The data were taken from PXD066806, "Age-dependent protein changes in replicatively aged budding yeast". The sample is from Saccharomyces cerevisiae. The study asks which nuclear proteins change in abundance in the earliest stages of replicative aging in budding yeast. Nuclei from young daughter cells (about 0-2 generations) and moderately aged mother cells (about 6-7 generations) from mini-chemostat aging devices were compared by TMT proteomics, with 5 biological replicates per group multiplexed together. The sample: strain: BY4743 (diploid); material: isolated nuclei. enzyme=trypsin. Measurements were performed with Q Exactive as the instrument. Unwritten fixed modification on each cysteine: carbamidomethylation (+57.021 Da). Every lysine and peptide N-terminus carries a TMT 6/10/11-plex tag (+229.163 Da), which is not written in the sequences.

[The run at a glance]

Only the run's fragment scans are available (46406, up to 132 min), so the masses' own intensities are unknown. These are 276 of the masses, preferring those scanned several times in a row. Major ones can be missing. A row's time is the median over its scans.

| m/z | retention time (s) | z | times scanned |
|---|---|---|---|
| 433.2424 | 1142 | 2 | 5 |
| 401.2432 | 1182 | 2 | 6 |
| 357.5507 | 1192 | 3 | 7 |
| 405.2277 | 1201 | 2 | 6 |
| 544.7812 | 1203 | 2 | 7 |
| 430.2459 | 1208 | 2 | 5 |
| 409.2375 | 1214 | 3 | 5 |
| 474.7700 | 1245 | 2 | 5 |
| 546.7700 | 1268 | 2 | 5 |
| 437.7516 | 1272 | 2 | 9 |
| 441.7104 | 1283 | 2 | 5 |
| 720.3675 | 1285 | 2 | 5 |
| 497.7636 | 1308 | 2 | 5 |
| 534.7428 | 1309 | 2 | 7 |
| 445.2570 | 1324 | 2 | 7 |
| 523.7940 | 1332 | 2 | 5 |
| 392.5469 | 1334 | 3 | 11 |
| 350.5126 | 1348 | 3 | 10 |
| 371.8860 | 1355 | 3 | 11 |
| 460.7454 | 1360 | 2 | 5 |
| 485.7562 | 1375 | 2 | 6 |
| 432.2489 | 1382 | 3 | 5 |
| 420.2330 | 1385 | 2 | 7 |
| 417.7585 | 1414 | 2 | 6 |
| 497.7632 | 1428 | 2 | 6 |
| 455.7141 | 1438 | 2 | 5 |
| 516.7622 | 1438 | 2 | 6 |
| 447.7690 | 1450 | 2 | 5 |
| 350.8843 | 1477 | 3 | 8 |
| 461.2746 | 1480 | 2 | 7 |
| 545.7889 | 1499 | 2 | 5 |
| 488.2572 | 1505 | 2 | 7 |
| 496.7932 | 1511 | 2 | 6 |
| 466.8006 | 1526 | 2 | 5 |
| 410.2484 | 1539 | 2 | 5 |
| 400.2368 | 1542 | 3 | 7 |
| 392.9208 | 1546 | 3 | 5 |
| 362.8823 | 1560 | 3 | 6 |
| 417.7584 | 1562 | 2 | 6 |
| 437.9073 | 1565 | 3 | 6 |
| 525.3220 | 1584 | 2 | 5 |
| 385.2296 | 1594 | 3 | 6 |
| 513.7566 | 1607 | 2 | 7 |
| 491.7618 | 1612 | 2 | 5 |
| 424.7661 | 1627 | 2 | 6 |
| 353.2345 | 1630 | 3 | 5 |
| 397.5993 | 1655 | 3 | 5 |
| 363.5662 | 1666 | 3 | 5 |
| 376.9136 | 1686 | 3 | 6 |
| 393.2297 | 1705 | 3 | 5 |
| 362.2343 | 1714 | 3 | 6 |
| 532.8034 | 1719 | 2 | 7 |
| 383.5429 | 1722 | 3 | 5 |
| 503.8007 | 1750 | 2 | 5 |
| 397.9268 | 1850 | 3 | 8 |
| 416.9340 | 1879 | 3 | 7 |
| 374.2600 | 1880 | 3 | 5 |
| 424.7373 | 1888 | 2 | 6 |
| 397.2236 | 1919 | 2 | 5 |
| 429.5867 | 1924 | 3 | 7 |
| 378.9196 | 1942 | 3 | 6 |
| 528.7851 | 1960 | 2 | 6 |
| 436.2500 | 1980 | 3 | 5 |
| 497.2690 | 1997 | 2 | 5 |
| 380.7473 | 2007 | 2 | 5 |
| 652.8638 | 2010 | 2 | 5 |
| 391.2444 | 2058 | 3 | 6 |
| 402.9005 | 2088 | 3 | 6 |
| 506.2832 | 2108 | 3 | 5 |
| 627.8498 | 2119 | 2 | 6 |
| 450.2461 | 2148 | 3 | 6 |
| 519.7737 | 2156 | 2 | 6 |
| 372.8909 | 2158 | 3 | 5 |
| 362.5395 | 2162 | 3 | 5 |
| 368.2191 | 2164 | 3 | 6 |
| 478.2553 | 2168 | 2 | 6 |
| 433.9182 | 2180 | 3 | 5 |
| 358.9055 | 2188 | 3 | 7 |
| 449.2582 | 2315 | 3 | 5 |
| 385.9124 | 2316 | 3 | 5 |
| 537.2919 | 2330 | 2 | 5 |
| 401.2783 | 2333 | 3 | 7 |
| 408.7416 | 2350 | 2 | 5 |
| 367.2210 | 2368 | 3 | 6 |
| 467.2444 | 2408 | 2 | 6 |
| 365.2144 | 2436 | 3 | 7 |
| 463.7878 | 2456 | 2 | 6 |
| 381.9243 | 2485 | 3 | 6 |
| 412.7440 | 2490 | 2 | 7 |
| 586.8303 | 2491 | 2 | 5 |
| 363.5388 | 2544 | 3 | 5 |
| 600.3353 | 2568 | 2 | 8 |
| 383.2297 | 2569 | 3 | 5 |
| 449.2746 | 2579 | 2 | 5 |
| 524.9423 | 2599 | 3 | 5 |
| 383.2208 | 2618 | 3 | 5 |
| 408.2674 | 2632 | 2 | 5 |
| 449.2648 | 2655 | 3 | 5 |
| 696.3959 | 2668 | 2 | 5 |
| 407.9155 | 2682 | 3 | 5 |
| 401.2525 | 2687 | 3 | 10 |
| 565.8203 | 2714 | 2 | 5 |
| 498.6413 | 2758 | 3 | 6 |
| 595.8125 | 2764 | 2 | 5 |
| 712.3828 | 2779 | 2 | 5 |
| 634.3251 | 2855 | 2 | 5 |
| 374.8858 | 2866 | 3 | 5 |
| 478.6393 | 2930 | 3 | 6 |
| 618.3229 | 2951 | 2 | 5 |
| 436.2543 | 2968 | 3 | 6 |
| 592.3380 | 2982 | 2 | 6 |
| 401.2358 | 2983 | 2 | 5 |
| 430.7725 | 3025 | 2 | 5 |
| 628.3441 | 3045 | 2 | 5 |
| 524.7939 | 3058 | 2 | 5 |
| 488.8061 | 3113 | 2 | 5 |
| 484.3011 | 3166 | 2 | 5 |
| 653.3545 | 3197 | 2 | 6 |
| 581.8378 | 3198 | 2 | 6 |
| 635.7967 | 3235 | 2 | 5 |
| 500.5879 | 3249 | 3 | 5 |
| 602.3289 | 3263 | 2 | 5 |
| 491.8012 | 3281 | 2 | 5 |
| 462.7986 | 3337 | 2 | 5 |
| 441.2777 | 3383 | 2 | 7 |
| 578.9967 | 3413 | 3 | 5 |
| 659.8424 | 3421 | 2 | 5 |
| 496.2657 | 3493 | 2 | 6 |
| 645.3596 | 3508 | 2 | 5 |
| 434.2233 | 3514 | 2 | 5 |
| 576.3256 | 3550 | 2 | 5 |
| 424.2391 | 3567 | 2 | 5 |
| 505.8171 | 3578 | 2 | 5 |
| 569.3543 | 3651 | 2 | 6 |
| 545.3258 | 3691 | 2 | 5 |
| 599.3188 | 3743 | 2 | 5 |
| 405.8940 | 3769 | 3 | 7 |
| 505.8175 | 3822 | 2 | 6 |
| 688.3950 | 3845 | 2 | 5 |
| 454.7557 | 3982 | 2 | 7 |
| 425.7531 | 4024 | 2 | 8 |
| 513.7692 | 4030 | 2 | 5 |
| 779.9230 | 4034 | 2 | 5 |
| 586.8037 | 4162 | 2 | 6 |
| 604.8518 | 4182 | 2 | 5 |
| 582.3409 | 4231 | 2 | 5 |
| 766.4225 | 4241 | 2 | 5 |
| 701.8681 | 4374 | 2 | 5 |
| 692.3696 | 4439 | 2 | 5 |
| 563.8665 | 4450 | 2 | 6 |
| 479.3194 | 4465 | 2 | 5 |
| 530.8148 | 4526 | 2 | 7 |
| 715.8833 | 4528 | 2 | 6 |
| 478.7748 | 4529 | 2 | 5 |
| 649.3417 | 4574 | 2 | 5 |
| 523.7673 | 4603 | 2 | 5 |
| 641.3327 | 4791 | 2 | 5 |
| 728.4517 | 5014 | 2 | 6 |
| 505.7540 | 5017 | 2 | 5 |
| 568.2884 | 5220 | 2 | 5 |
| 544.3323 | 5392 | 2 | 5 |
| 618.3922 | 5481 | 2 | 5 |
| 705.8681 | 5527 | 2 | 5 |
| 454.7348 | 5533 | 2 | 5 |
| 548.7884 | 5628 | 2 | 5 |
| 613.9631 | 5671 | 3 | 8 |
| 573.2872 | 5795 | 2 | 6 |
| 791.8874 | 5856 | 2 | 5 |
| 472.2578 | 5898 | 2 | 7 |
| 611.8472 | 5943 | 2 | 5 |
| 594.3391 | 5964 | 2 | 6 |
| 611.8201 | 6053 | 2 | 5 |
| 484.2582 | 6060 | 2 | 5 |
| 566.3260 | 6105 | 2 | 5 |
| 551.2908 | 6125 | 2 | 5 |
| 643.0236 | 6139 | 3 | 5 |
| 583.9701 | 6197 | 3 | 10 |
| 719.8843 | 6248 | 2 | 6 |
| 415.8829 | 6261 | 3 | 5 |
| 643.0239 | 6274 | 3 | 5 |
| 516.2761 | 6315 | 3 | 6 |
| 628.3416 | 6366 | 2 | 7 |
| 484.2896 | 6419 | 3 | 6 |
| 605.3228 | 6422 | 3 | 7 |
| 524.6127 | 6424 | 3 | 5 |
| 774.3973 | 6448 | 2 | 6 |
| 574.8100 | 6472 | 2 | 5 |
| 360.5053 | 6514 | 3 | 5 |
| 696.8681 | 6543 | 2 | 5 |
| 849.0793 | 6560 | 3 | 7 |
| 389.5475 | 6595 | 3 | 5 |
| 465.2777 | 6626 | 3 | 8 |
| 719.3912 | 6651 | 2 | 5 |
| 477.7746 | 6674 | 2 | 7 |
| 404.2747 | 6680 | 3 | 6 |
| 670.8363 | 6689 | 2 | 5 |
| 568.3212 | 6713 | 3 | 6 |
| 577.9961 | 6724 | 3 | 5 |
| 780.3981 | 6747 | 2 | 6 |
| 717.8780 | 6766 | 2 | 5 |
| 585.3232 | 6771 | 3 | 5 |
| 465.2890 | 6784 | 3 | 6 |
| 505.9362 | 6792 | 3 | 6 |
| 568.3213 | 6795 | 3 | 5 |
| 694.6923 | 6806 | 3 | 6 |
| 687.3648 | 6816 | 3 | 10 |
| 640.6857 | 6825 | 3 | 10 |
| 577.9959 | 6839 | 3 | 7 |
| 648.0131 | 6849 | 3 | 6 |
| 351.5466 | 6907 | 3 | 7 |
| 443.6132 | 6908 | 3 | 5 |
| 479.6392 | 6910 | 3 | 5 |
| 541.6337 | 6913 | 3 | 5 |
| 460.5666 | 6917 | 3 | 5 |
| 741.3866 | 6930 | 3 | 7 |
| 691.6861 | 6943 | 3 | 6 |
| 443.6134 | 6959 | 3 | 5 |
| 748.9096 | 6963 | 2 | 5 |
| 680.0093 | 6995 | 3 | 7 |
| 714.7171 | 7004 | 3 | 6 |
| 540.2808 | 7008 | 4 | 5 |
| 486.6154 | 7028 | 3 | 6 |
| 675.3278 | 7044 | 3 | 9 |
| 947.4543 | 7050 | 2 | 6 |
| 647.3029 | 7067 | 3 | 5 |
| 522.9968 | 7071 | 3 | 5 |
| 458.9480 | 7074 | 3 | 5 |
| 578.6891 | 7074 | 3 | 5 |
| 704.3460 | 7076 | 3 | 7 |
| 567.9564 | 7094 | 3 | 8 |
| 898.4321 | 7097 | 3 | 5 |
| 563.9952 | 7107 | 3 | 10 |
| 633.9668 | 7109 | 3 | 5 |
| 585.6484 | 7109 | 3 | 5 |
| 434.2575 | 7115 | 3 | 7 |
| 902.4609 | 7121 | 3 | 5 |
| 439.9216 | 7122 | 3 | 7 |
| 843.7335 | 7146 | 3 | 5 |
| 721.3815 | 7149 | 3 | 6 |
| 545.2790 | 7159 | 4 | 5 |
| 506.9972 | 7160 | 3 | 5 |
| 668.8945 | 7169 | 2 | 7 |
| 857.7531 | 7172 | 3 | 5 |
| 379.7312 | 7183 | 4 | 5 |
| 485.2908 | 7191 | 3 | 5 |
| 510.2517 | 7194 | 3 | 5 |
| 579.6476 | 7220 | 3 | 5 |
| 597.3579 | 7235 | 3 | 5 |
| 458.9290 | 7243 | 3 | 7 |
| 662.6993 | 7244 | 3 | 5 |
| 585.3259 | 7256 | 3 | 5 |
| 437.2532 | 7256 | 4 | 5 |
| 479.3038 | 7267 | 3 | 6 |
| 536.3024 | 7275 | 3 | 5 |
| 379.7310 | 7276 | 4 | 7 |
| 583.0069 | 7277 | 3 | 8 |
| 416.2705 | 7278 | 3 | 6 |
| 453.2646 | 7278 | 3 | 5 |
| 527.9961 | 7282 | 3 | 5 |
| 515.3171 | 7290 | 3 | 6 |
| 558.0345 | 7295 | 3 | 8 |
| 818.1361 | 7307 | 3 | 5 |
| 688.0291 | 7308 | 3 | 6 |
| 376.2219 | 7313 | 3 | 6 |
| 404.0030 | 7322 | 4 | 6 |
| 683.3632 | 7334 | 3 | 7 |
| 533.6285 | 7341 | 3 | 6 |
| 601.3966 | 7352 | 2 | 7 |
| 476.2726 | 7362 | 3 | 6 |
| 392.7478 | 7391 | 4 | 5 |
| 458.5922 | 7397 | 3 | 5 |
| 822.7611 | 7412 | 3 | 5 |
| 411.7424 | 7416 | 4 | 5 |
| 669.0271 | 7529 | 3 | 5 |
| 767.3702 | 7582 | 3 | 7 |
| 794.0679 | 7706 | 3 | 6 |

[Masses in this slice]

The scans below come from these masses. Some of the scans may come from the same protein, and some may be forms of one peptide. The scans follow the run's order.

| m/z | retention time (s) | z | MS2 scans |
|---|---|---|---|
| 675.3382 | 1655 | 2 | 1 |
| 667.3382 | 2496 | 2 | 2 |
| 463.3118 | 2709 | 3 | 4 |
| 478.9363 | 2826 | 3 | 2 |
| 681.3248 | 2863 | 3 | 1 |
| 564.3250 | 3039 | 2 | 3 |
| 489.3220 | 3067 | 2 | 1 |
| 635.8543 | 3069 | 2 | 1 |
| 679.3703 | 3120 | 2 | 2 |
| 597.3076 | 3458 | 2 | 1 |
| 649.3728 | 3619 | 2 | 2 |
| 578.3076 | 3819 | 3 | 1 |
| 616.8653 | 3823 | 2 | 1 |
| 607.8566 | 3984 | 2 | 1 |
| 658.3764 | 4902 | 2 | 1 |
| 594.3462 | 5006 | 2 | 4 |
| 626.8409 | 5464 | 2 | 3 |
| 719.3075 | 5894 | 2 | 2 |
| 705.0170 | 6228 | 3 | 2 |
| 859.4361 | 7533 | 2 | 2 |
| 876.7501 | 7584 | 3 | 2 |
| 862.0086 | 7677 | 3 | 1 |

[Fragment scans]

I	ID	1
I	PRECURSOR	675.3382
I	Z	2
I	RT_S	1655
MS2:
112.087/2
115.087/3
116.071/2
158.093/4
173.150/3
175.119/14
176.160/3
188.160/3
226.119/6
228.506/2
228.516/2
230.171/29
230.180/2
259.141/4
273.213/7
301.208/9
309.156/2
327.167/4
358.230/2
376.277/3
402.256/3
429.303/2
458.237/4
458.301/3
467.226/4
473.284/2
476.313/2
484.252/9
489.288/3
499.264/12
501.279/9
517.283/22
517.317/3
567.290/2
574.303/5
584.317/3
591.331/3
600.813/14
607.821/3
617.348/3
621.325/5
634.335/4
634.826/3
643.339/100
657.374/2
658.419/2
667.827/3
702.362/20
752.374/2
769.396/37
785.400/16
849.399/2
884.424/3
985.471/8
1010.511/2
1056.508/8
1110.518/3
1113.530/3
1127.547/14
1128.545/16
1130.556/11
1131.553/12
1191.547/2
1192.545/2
Annotation:
- 112.087: immonium R-17
- 158.093: y1-17
- 175.119: y1
- 230.171: tag ion
- 259.141: y2-17
- 273.213: a1
- 301.208: b1
- 309.156: PQT-18 internal
- 327.167: PQT internal
- 402.256: b2
- 484.252: y4-17
- 489.288: a3
- 501.279: y4
- 517.283: b3
- 574.303: b4
- 584.317: y5-64
- 643.339: precursor-64^2
- 702.362: b5
- 769.396: y7-64
- 785.400: b6-64
- 849.399: b6
- 884.424: y8-64
- 985.471: y9-64
- 1010.511: b8-64
- 1056.508: b8-18
First choice: ATDGQM(ox)PQTR
ID confidence: 99%
Protein: Elongation factor Tu, mitochondrial (TUF1, P02992)

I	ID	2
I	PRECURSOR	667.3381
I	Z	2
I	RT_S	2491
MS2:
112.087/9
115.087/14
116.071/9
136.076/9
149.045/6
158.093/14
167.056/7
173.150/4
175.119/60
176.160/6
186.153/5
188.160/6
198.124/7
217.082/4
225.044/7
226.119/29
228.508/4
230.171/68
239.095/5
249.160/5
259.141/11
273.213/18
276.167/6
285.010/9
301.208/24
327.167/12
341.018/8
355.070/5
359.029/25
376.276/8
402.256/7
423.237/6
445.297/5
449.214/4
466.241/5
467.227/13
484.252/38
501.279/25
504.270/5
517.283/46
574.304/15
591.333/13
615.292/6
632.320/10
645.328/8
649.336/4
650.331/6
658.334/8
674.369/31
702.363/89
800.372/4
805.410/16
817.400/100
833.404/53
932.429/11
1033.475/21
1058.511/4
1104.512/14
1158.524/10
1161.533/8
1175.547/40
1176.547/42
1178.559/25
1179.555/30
Against scan 1, the neutral mass is about 16.00 Da lighter. Shared peaks include that scan's b1, b2, b3, b4, b5, y1 and y4. Shifted by that mass: scan 1's b6 to 833.404.
Annotation:
- 112.087: immonium R-17
- 158.093: y1-17
- 175.119: y1
- 198.124: PQ-28 internal
- 217.082: TD internal
- 226.119: PQ internal
- 230.171: tag ion
- 259.141: y2-17
- 273.213: a1
- 276.167: y2
- 301.208: b1
- 327.167: PQT internal
- 402.256: b2
- 484.252: y4-17
- 501.279: y4
- 517.283: b3
- 574.304: b4
- 615.292: y5-17
- 632.320: y5
- 658.334: precursor-18^2
- 674.369: a5
- 702.363: b5
- 800.372: y7-17
- 805.410: a6
- 817.400: y7
- 833.404: b6
- 932.429: y8
- 1033.475: y9
- 1058.511: b8
First choice: ATDGQMPQTR
ID confidence: 99%
Protein: Elongation factor Tu, mitochondrial (TUF1, P02992)

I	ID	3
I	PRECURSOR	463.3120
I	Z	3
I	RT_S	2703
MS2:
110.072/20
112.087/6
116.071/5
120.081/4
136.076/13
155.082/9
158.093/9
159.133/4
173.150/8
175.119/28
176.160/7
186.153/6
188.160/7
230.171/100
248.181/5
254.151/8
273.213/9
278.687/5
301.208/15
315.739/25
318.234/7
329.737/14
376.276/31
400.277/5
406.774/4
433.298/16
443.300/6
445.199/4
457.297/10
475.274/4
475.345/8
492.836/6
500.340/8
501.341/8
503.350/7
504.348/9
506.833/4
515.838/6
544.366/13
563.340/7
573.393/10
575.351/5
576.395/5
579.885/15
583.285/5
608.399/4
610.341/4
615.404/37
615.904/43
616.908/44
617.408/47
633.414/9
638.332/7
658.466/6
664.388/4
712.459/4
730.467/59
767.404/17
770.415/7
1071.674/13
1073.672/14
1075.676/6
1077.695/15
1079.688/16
Annotation:
- 230.171: tag ion
- 273.213: a1
- 301.208: b1
- 329.737: b2^2
- 376.276: y1
- 406.774: b4^2
- 457.297: b5^2
- 475.345: y2
- 506.833: b6^2
- 544.366: y6^2
- 576.395: y3
- 615.404: y4-18
- 633.414: y4
- 658.466: b2
- 712.459: y5-18
- 730.467: y5
First choice: AKPGTVK
ID confidence: 99%
Protein: Elongation factor Tu, mitochondrial (TUF1, P02992)

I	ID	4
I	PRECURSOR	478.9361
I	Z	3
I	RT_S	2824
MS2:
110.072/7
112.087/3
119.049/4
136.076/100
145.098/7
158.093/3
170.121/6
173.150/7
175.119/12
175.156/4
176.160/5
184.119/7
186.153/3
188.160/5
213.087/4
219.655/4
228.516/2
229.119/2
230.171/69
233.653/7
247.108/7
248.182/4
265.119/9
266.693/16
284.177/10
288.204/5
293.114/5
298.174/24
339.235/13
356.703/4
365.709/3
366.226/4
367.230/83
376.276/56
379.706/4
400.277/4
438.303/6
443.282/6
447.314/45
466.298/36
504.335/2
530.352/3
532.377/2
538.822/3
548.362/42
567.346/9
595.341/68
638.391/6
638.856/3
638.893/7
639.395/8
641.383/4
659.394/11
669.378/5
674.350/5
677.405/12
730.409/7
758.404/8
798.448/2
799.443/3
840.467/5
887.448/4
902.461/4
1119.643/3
Annotation:
- 110.072: immonium H
- 136.076: immonium Y
- 184.119: b1^2
- 229.119: VE internal
- 230.171: tag ion
- 233.653: b2^2
- 265.119: EY-28 internal
- 293.114: EY internal
- 298.174: b3^2
- 339.235: a1
- 367.230: b1
- 376.276: y1
- 379.706: b4^2
- 438.303: a2
- 447.314: y2
- 466.298: b2
- 530.352: y3-18
- 548.362: y3
- 567.346: a3
- 595.341: b3
- 659.394: y4-18
- 677.405: y4
- 730.409: a4
- 758.404: b4
- 840.467: y5
- 887.448: b5
First choice: HVEYETAK
ID confidence: 99%
Protein: Elongation factor Tu, mitochondrial (TUF1, P02992)

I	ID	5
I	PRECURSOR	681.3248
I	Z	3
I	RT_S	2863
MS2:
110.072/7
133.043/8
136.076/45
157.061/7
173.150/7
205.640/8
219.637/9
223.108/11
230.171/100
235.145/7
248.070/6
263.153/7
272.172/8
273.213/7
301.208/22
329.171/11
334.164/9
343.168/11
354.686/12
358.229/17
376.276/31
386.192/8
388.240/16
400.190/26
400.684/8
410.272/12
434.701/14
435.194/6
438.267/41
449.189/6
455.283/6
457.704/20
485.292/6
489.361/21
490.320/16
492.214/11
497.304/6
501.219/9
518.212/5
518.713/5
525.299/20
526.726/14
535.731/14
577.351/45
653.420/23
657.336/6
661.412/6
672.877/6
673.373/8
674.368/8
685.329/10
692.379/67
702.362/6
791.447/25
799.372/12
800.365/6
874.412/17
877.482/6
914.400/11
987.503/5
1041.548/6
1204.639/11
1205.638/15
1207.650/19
Annotation:
- 110.072: immonium H
- 133.043: immonium C(cam)
- 136.076: immonium Y
- 219.637: b2^2
- 230.171: tag ion
- 248.070: SC internal
- 263.153: b3^2
- 273.213: a1
- 301.208: b1
- 334.164: b4-18^2
- 343.168: b4^2
- 376.276: y1
- 400.190: b5^2
- 410.272: a2
- 438.267: b2
- 449.189: b6-17^2
- 457.704: b6^2
- 490.320: y2
- 492.214: b7-18^2
- 497.304: a3
- 501.219: b7^2
- 525.299: b3
- 535.731: b8-18^2
- 577.351: y3
- 657.336: a4
- 674.368: y4-18
- 685.329: b4
- 692.379: y4
- 791.447: y5
- 799.372: b5
- 914.400: b6
- 1041.548: y7
First choice: AHSCNN(deam)SSYVDSNK
ID confidence: 85%
Next best: AHSCN(deam)NSSYVDSNK, probability 15%
The site of the modification is ambiguous.
Protein: Non-classical export protein 2 (NCE102, Q12207)

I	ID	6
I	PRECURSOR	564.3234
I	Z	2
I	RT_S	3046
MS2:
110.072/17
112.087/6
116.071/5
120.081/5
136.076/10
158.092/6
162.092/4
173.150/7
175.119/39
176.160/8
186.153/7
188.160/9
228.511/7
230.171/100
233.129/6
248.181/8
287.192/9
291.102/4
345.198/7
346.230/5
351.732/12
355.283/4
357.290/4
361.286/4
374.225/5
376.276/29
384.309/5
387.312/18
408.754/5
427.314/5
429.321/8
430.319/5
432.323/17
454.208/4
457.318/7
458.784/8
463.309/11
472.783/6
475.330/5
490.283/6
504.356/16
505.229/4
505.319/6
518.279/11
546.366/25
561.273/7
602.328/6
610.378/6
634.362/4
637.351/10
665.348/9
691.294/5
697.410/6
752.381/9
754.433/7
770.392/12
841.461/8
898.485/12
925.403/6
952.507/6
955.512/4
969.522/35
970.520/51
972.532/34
Annotation:
- 120.081: immonium F
- 230.171: tag ion
- 287.192: b1
- 346.230: a2
- 374.225: b2
- 376.276: y1
- 463.309: y2
- 490.283: a4
- 518.279: b4
- 610.378: y3
- 637.351: a5
- 665.348: b5
- 697.410: y4
- 752.381: b6
- 754.433: y5
- 841.461: y6
First choice: GSGSFSK
ID confidence: 99%
Protein: Non-classical export protein 2 (NCE102, Q12207)

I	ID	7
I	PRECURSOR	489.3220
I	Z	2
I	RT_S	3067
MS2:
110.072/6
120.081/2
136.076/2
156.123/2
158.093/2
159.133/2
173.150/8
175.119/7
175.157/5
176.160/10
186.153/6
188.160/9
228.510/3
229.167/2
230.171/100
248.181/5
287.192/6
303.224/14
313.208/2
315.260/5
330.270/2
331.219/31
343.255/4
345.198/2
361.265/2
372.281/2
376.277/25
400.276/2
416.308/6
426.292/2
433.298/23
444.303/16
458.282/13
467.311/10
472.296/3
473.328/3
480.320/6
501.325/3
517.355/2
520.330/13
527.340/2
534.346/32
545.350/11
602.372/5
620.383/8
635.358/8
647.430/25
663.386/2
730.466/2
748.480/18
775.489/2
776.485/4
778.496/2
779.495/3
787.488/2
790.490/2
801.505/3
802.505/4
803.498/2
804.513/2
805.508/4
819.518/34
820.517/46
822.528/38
Annotation: no assignments
First choice: unidentified

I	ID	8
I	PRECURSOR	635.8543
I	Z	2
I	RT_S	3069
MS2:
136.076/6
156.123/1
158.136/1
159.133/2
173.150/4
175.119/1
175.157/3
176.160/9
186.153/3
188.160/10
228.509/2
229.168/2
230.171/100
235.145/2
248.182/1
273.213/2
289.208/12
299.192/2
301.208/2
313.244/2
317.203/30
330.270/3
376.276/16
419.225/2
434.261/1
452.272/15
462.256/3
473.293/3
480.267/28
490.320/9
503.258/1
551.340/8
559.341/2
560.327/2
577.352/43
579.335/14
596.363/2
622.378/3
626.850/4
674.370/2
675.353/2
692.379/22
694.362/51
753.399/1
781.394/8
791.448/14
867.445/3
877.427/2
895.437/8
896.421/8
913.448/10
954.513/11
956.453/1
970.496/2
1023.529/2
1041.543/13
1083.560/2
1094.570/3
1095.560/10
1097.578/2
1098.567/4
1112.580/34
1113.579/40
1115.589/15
Against scan 5, this peptide measures about 771.26 Da lighter. Recurring here: that scan's y1, y2, y3, y4 and y5.
Annotation:
- 136.076: immonium Y
- 230.171: tag ion
- 289.208: a1
- 317.203: b1
- 376.276: y1
- 452.272: a2
- 462.256: b2-18
- 473.293: y2-17
- 480.267: b2
- 490.320: y2
- 551.340: a3
- 559.341: y3-18
- 560.327: y3-17
- 577.352: y3
- 579.335: b3
- 626.850: precursor-18^2
- 674.370: y4-18
- 675.353: y4-17
- 692.379: y4
- 694.362: b4
- 753.399: a5
- 781.394: b5
- 791.448: y5
- 867.445: a6
- 877.427: b6-18
- 895.437: b6
- 954.513: y6
First choice: SYVDSNK
ID confidence: 99%
Protein: Non-classical export protein 2 (NCE102, Q12207)

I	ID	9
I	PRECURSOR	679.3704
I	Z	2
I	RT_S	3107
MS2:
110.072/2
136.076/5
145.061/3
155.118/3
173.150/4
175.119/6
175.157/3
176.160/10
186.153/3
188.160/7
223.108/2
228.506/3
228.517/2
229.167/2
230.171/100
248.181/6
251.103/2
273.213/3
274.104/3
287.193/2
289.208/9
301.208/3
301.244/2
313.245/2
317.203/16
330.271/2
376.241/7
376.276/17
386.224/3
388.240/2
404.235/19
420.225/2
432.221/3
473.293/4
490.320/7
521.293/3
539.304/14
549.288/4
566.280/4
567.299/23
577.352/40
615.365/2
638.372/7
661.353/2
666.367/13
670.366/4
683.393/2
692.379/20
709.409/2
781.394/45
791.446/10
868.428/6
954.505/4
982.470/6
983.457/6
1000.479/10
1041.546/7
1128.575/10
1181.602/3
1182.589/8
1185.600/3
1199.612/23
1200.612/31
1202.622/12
Against scan 8, this peptide measures about 87.03 Da heavier. Recurring here: that scan's b1, y1, y2, y3, y4, y5 and y6. Moved by the same mass: that scan's b2 to 567.299 (b3 here), b3 to 666.367 (b4 here), b4 to 781.394 (b5 here), b5 to 868.428 (b6 here), b6 to 982.470 (b7 here).
Annotation:
- 136.076: immonium Y
- 223.108: SY-28 internal
- 230.171: tag ion
- 251.103: SY internal
- 289.208: a1
- 317.203: b1
- 376.241: a2
- 376.276: y1
- 386.224: b2-18
- 404.235: b2
- 473.293: y2-17
- 490.320: y2
- 539.304: a3
- 549.288: b3-18
- 567.299: b3
- 577.352: y3
- 638.372: a4
- 666.367: b4
- 670.366: precursor-18^2
- 692.379: y4
- 781.394: b5
- 791.446: y5
- 868.428: b6
- 954.505: y6
- 982.470: b7
- 1041.546: y7
First choice: SSYVDSNK
ID confidence: 99%
Protein: Non-classical export protein 2 (NCE102, Q12207)

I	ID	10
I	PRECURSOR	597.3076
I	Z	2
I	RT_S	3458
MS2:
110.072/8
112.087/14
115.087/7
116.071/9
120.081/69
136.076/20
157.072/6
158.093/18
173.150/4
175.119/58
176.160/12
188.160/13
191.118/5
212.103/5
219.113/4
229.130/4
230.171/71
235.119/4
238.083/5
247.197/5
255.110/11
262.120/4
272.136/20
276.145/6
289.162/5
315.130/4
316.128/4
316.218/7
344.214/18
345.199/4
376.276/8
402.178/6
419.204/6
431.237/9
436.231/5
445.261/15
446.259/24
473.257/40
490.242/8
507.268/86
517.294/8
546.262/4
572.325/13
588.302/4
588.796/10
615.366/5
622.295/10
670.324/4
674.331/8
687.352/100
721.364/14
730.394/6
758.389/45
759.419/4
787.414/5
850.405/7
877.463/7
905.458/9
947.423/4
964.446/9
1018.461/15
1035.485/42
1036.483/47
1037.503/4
Annotation:
- 112.087: immonium R-17
- 120.081: immonium F
- 158.093: y1-17
- 175.119: y1
- 191.118: AF-28 internal
- 219.113: AF internal
- 230.171: tag ion
- 262.120: FN internal
- 272.136: y2-17
- 289.162: y2
- 316.218: a1
- 344.214: b1
- 419.204: y3-17
- 436.231: y3
- 445.261: a2
- 473.257: b2
- 490.242: y4-17
- 507.268: y4
- 572.325: b3
- 588.302: precursor-18^2
- 588.796: precursor-17^2
- 622.295: y5
- 670.324: b4-17
- 687.352: b4
- 721.364: y6
- 730.394: a5
- 758.389: b5
- 850.405: y7
- 877.463: a6
- 905.458: b6
First choice: NEVDAFNR
ID confidence: 99%
Protein: Heat shock protein 26 (HSP26, P15992)

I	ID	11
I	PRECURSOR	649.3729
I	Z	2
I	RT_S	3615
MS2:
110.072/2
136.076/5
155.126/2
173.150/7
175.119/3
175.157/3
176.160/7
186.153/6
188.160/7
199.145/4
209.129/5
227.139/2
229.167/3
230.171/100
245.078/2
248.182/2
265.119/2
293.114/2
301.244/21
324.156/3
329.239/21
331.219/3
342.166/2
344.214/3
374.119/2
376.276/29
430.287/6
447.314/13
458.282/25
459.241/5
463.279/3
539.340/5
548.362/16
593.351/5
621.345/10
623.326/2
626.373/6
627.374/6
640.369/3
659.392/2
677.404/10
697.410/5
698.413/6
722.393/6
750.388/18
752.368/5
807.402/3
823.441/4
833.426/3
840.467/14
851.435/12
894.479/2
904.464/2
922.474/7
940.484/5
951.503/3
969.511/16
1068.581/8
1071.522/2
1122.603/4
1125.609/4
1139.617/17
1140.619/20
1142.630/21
Relative to scan 4, the neutral mass is about 137.06 Da lighter. The peaks in common include that scan's y1, y2, y3, y4 and y5. Shifted by that mass: scan 4's b2 to 329.239 (b1 here), b3 to 458.282 (b2 here), b4 to 621.345 (b3 here), b5 to 750.388 (b4 here).
Annotation:
- 136.076: immonium Y
- 230.171: tag ion
- 265.119: EY-28 internal
- 293.114: EY internal
- 301.244: a1
- 329.239: b1
- 376.276: y1
- 430.287: a2
- 447.314: y2
- 458.282: b2
- 548.362: y3
- 593.351: a3
- 621.345: b3
- 640.369: precursor-18^2
- 659.392: y4-18
- 677.404: y4
- 722.393: a4
- 750.388: b4
- 823.441: y5-17
- 833.426: b5-18
- 840.467: y5
- 851.435: b5
- 894.479: a6
- 904.464: b6-18
- 922.474: b6
- 951.503: y6-18
- 969.511: y6
First choice: VEYETAK
ID confidence: 99%
Protein: Elongation factor Tu, mitochondrial (TUF1, P02992)

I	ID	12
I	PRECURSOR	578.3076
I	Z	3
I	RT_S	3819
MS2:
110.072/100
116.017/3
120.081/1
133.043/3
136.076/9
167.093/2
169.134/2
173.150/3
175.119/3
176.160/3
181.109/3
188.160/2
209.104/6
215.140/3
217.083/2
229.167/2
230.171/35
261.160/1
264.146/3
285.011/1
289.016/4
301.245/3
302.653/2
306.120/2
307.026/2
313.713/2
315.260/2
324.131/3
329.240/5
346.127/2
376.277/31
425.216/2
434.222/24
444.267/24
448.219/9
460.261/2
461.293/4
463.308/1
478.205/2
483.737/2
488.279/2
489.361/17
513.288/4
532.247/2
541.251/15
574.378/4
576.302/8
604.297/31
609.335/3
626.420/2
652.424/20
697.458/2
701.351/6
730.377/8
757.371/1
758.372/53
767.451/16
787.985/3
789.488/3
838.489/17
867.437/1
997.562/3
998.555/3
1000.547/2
Annotation:
- 110.072: immonium H
- 133.043: immonium C(cam)
- 136.076: immonium Y
- 181.109: HA-28 internal
- 209.104: HA internal
- 230.171: tag ion
- 301.245: a1
- 324.131: HAD internal
- 329.240: b1
- 376.277: y1
- 444.267: b2
- 448.219: b6^2
- 478.205: PGHAD internal
- 483.737: b7^2
- 488.279: y6^2
- 489.361: y2
- 532.247: b8-18^2
- 541.251: b8^2
- 576.302: a3
- 604.297: b3
- 652.424: y3
- 701.351: b4
- 730.377: a5
- 758.372: b5
- 767.451: y4
- 838.489: y5
First choice: VDCPGHADYIK
ID confidence: 99%
Protein: Elongation factor Tu, mitochondrial (TUF1, P02992)

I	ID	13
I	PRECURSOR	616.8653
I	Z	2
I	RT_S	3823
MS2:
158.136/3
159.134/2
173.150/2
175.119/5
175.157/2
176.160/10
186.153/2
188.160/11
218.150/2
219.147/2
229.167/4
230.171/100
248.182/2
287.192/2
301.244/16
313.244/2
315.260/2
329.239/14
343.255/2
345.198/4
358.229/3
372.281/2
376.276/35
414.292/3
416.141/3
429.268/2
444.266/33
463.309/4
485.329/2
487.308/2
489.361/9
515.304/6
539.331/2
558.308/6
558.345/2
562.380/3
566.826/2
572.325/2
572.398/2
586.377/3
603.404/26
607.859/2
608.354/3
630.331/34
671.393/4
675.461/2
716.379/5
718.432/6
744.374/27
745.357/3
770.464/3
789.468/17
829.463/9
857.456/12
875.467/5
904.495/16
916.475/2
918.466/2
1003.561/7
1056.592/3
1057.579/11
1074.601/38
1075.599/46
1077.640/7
Annotation:
- 230.171: tag ion
- 301.244: a1
- 329.239: b1
- 376.276: y1
- 416.141: DADN internal
- 444.266: b2
- 487.308: a3
- 489.361: y2
- 515.304: b3
- 586.377: y3-17
- 603.404: y3
- 607.859: precursor-18^2
- 608.354: precursor-17^2
- 630.331: b4
- 716.379: a5
- 718.432: y4
- 744.374: b5
- 789.468: y5
- 829.463: a6
- 857.456: b6
- 904.495: y6
First choice: VDADNIK
ID confidence: 99%
Protein: Heat shock protein 26 (HSP26, P15992)

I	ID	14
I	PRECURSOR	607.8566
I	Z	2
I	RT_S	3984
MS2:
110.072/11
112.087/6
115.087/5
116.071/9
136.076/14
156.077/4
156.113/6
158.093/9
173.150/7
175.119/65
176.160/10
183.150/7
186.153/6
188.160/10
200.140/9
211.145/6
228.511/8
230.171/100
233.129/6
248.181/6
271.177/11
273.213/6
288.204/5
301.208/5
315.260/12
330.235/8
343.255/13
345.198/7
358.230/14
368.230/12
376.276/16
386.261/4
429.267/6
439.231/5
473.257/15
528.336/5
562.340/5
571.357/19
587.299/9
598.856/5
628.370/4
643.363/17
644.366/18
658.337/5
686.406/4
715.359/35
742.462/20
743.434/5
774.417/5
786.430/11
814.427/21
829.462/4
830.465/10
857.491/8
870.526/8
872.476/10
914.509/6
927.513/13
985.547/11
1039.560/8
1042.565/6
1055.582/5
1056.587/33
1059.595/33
Annotation:
- 112.087: immonium R-17
- 158.093: y1-17
- 175.119: y1
- 230.171: tag ion
- 271.177: y2-17
- 273.213: a1
- 288.204: y2
- 301.208: b1
- 330.235: a2
- 358.230: b2
- 473.257: b3
- 587.299: b4
- 598.856: precursor-18^2
- 658.337: b5
- 715.359: b6
- 742.462: y7
- 786.430: a7
- 814.427: b7
- 857.491: y8
- 914.509: y9
- 927.513: b8
First choice: AGDNAGVLLR
ID confidence: 99%
Protein: Elongation factor Tu, mitochondrial (TUF1, P02992)

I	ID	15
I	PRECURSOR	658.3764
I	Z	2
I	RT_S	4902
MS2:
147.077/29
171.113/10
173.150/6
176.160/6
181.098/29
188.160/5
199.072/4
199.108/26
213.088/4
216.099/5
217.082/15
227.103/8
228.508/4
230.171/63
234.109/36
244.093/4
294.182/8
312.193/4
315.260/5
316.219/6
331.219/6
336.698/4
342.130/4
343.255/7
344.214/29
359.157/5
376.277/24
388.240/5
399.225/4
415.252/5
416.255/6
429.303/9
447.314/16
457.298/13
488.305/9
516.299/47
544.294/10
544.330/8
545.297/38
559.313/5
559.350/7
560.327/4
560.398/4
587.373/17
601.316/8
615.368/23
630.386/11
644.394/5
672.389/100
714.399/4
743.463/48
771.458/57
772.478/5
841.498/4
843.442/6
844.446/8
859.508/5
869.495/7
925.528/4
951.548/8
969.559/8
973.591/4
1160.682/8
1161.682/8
Annotation:
- 147.077: y1
- 171.113: PT-28 internal
- 181.098: PT-18 internal
- 199.108: PT internal
- 216.099: y2-18
- 217.082: y2-17
- 230.171: tag ion
- 234.109: y2
- 294.182: PTI-18 internal
- 312.193: PTI internal
- 331.219: b1
- 388.240: b2
- 399.225: PTIS internal
- 488.305: a3
- 516.299: b3
- 545.297: y5
- 587.373: a4
- 615.368: b4
- 644.394: a5
- 672.389: b5
- 743.463: a6
- 771.458: b6
- 951.548: b8-18
- 969.559: b8
First choice: TGQVGVPTISQ
ID confidence: 99%
Protein: Non-classical export protein 2 (NCE102, Q12207)

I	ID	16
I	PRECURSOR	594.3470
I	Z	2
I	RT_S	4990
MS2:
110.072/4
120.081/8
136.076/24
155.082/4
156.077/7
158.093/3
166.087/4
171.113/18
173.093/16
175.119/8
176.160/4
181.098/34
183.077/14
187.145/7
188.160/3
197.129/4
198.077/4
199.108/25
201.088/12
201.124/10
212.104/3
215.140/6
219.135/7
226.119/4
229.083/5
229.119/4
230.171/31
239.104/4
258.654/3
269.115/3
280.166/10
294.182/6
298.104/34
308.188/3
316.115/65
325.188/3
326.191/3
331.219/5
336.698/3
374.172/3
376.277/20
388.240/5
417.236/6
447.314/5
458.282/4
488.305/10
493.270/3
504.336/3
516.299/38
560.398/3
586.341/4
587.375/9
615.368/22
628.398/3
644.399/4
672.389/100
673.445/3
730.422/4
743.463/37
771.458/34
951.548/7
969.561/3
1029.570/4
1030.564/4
Against scan 15, this peptide measures about 128.06 Da lighter. The peaks in common include that scan's b1, b2, b3, b4, b5, b6 and b8. Moved by the same mass: scan 15's y5 to 417.236 (y4 here).
Annotation:
- 201.124: y2-18
- 219.135: y2
- 230.171: tag ion
- 331.219: b1
- 388.240: b2
- 417.236: y4
- 488.305: a3
- 516.299: b3
- 587.375: a4
- 615.368: b4
- 644.399: a5
- 672.389: b5
- 743.463: a6
- 771.458: b6
- 951.548: b8-18
- 969.561: b8
First choice: TGQVGVPTIS
ID confidence: 99%
Protein: Non-classical export protein 2 (NCE102, Q12207)

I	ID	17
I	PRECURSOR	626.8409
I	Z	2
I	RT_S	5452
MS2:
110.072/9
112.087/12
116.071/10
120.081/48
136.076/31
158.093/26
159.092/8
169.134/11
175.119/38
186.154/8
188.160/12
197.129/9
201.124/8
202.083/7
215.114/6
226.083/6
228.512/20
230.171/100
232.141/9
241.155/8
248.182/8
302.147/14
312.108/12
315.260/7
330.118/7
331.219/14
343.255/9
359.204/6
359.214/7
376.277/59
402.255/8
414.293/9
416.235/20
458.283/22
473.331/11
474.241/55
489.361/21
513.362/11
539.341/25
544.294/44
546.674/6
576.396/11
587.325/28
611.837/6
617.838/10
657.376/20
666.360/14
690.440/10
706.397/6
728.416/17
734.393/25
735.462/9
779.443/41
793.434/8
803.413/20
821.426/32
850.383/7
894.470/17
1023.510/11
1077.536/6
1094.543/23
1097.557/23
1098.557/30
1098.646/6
Annotation:
- 112.087: immonium R-17
- 120.081: immonium F
- 158.093: y1-17
- 175.119: y1
- 215.114: y2-17
- 230.171: tag ion
- 232.141: y2
- 302.147: y3-17
- 331.219: a1
- 359.214: b1
- 474.241: b2
- 587.325: b3
- 617.838: precursor-18^2
- 666.360: y6
- 706.397: a4
- 734.393: b4
- 779.443: y7
- 793.434: a5
- 803.413: b5-18
- 821.426: b5
- 894.470: y8
First choice: EDIFSISGR
ID confidence: 99%
Protein: Elongation factor Tu, mitochondrial (TUF1, P02992)

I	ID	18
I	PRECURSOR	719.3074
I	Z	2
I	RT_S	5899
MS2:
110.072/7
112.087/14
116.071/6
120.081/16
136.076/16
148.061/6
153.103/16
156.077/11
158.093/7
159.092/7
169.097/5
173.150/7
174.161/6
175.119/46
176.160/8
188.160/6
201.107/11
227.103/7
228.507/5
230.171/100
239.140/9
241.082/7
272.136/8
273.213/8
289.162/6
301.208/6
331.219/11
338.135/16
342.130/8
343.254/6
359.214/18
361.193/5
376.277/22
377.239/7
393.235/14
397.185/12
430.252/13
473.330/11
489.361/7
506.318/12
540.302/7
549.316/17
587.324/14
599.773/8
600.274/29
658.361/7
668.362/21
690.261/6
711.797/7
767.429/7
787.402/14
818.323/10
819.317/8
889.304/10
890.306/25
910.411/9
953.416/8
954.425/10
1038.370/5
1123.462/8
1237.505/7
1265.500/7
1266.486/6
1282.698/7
Annotation: no assignments
First choice: no peptide assigned

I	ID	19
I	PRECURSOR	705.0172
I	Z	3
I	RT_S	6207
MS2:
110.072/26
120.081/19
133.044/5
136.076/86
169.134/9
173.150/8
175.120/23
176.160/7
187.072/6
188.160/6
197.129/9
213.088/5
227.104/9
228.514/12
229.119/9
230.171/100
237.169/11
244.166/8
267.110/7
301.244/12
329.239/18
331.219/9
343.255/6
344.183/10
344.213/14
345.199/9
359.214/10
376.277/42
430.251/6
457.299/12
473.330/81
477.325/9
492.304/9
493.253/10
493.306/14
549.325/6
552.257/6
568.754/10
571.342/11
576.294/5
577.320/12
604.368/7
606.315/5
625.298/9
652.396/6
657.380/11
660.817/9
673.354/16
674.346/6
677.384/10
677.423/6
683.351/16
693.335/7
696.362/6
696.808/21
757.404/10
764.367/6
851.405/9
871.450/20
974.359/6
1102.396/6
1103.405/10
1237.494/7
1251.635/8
Annotation:
- 120.081: immonium F
- 136.076: immonium Y
- 175.120: y1
- 230.171: tag ion
- 344.213: b1
- 457.299: b2
- 493.253: y4
- 571.342: b3
- 693.335: y6
- 757.404: b5
- 764.367: y7
- 851.405: y8
- 871.450: b6
First choice: NINADNIDYSAAEGFNR
ID confidence: 90%
Protein: Vacuolar basic amino acid transporter VSB1 (VSB1, P53273)

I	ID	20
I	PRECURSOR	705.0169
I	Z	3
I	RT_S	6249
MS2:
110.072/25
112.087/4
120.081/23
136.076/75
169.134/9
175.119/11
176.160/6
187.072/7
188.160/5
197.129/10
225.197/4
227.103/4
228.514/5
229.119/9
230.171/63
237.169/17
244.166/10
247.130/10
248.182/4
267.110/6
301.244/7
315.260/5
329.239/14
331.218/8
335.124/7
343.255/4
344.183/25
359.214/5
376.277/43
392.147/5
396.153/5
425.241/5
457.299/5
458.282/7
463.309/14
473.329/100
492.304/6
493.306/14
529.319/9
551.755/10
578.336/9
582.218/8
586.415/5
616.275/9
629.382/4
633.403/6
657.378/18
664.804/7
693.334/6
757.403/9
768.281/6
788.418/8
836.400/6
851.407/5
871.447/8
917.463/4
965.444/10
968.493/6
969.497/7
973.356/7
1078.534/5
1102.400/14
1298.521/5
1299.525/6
Same precursor as scan 19. Recurring here: scan 19's b2, b5, b6, y1, y6 and y8.
Annotation:
- 112.087: immonium R-17
- 120.081: immonium F
- 136.076: immonium Y
- 175.119: y1
- 230.171: tag ion
- 247.130: y4^2
- 457.299: b2
- 693.334: y6
- 757.403: b5
- 851.407: y8
- 871.447: b6
First choice: NINADNIDYSAAEGFNR
ID confidence: 90%
Protein: Vacuolar basic amino acid transporter VSB1 (VSB1, P53273)

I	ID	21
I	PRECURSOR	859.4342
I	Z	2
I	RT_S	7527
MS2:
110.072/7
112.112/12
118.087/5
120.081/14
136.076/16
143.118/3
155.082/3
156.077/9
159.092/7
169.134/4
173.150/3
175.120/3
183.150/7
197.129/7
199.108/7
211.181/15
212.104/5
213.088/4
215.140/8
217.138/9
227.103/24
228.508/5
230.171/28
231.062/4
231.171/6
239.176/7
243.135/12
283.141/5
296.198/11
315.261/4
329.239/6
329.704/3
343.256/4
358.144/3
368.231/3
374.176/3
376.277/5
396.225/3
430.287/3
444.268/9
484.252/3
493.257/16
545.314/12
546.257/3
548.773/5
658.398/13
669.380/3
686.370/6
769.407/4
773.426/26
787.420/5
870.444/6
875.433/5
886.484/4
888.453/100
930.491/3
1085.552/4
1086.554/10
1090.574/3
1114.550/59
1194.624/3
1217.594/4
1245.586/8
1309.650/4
Annotation:
- 118.087: y1
- 197.129: TI-18 internal
- 199.108: PE-28 internal
- 213.088: DP internal
- 215.140: TI internal
- 227.103: PE internal
- 230.171: tag ion
- 231.062: DD internal
- 231.171: y2
- 243.135: LE internal
- 329.239: b1
- 358.144: PEM internal
- 374.176: EML internal
- 444.268: b2
- 545.314: b3
- 658.398: b4
- 773.426: b5
- 870.444: b6-18
- 888.453: b6
- 1086.554: a8
- 1114.550: b8
- 1217.594: a9
- 1245.586: b9
First choice: VDTIDDPEMLELV
ID confidence: 90%
Protein: Elongation factor Tu, mitochondrial (TUF1, P02992)

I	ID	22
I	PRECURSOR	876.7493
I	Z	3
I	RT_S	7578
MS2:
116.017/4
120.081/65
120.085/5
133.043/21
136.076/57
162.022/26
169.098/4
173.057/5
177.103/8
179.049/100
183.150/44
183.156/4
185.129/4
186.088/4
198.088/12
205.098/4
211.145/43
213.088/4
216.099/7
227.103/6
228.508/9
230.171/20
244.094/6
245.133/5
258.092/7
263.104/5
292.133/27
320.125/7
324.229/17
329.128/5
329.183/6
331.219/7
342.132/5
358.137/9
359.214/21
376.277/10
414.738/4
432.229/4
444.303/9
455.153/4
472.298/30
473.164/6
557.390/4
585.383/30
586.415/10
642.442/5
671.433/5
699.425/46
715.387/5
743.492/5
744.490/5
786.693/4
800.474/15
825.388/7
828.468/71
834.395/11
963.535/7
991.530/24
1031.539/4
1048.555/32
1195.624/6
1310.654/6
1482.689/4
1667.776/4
Annotation:
- 120.081: immonium F
- 133.043: immonium C(cam)
- 136.076: immonium Y
- 169.098: AP internal
- 173.057: DG internal
- 177.103: GF-28 internal
- 179.049: y1
- 183.150: PI-28 internal
- 185.129: AL internal
- 186.088: NA internal
- 198.088: GSA-18 internal
- 205.098: GF internal
- 211.145: PI internal
- 216.099: GSA internal
- 230.171: tag ion
- 244.094: NE internal
- 245.133: IM internal
- 263.104: FD internal
- 292.133: y2
- 320.125: GFD internal
- 324.229: PII internal
- 329.183: GSAL internal
- 331.219: a1
- 358.137: GDNA internal
- 359.214: b1
- 444.303: a2
- 472.298: b2
- 557.390: a3
- 585.383: b3
- 671.433: a4
- 699.425: b4
- 800.474: a5
- 828.468: b5
- 963.535: a6
- 991.530: b6
- 1048.555: b7
- 1195.624: b8
- 1310.654: b9
- 1482.689: b11
- 1667.776: b13
First choice: ELLNEYGFDGDNAPIIMGSALC
ID confidence: 99%
Protein: Elongation factor Tu, mitochondrial (TUF1, P02992)

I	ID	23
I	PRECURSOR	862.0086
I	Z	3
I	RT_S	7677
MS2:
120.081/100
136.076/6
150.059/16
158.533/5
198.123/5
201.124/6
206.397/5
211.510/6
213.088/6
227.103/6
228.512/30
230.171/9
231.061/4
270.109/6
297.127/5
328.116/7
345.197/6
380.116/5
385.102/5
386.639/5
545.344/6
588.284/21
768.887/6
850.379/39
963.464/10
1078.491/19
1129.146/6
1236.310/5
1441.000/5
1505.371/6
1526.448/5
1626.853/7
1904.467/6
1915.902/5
Annotation:
- 120.081: immonium F
- 150.059: y1
- 213.088: PD internal
- 230.171: tag ion
- 231.061: DD internal
- 270.109: DGP internal
- 297.127: y2
- 328.116: PDD internal
- 345.197: b1
- 588.284: b3
- 850.379: b5
- 963.464: b6
- 1078.491: b7
First choice: DQDFDLDGPDDFEFGDDDFM
ID confidence: 90%
Protein: Eukaryotic translation initiation factor 3 subunit J (HCR1, Q05775)

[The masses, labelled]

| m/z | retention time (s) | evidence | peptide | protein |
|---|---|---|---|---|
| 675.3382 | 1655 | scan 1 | ATDGQM(ox)PQTR | TUF1 |
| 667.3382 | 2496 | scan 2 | ATDGQMPQTR | TUF1 |
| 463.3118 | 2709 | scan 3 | AKPGTVK | TUF1 |
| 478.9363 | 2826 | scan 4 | HVEYETAK | TUF1 |
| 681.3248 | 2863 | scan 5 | AHSCNN(deam)SSYVDSNK (site uncertain) | NCE102 |
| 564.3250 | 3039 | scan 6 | GSGSFSK | NCE102 |
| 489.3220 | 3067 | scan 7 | unknown | - |
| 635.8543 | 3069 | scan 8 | SYVDSNK | NCE102 |
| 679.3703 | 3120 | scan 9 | SSYVDSNK | NCE102 |
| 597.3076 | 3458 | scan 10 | NEVDAFNR | HSP26 |
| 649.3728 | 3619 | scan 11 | VEYETAK | TUF1 |
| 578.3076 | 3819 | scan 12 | VDCPGHADYIK | TUF1 |
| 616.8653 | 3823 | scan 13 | VDADNIK | HSP26 |
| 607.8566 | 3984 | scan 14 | AGDNAGVLLR | TUF1 |
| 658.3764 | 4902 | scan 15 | TGQVGVPTISQ | NCE102 |
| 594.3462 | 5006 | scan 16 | TGQVGVPTIS | NCE102 |
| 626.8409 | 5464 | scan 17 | EDIFSISGR | TUF1 |
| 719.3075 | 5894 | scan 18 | unknown | - |
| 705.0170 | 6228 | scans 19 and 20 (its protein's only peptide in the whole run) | NINADNIDYSAAEGFNR | VSB1 (rests on one peptide) |
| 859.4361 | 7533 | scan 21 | VDTIDDPEMLELV | TUF1 |
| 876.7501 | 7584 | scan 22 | ELLNEYGFDGDNAPIIMGSALC | TUF1 |
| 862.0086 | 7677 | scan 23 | DQDFDLDGPDDFEFGDDDFM | HCR1 |

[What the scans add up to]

- Scans 1, 2, 3, 4, 11, 12, 14, 17, 21 and 22: 9 peptides of Elongation factor Tu, mitochondrial (TUF1, P02992). These scans cover residues 103-110, 116-126, 144-153, 174-186, 192-213, 254-262, 310-319 and 333-339 of its 437 residues.
- Scans 5, 6, 8, 9, 15 and 16: 6 peptides of Non-classical export protein 2 (NCE102, Q12207). These scans cover residues 95-108, 152-158 and 162-172 of its 173 residues.
- Scans 10 and 13: 2 peptides of Heat shock protein 26 (HSP26, P15992). These scans cover residues 16-23 and 170-176 of its 214 residues.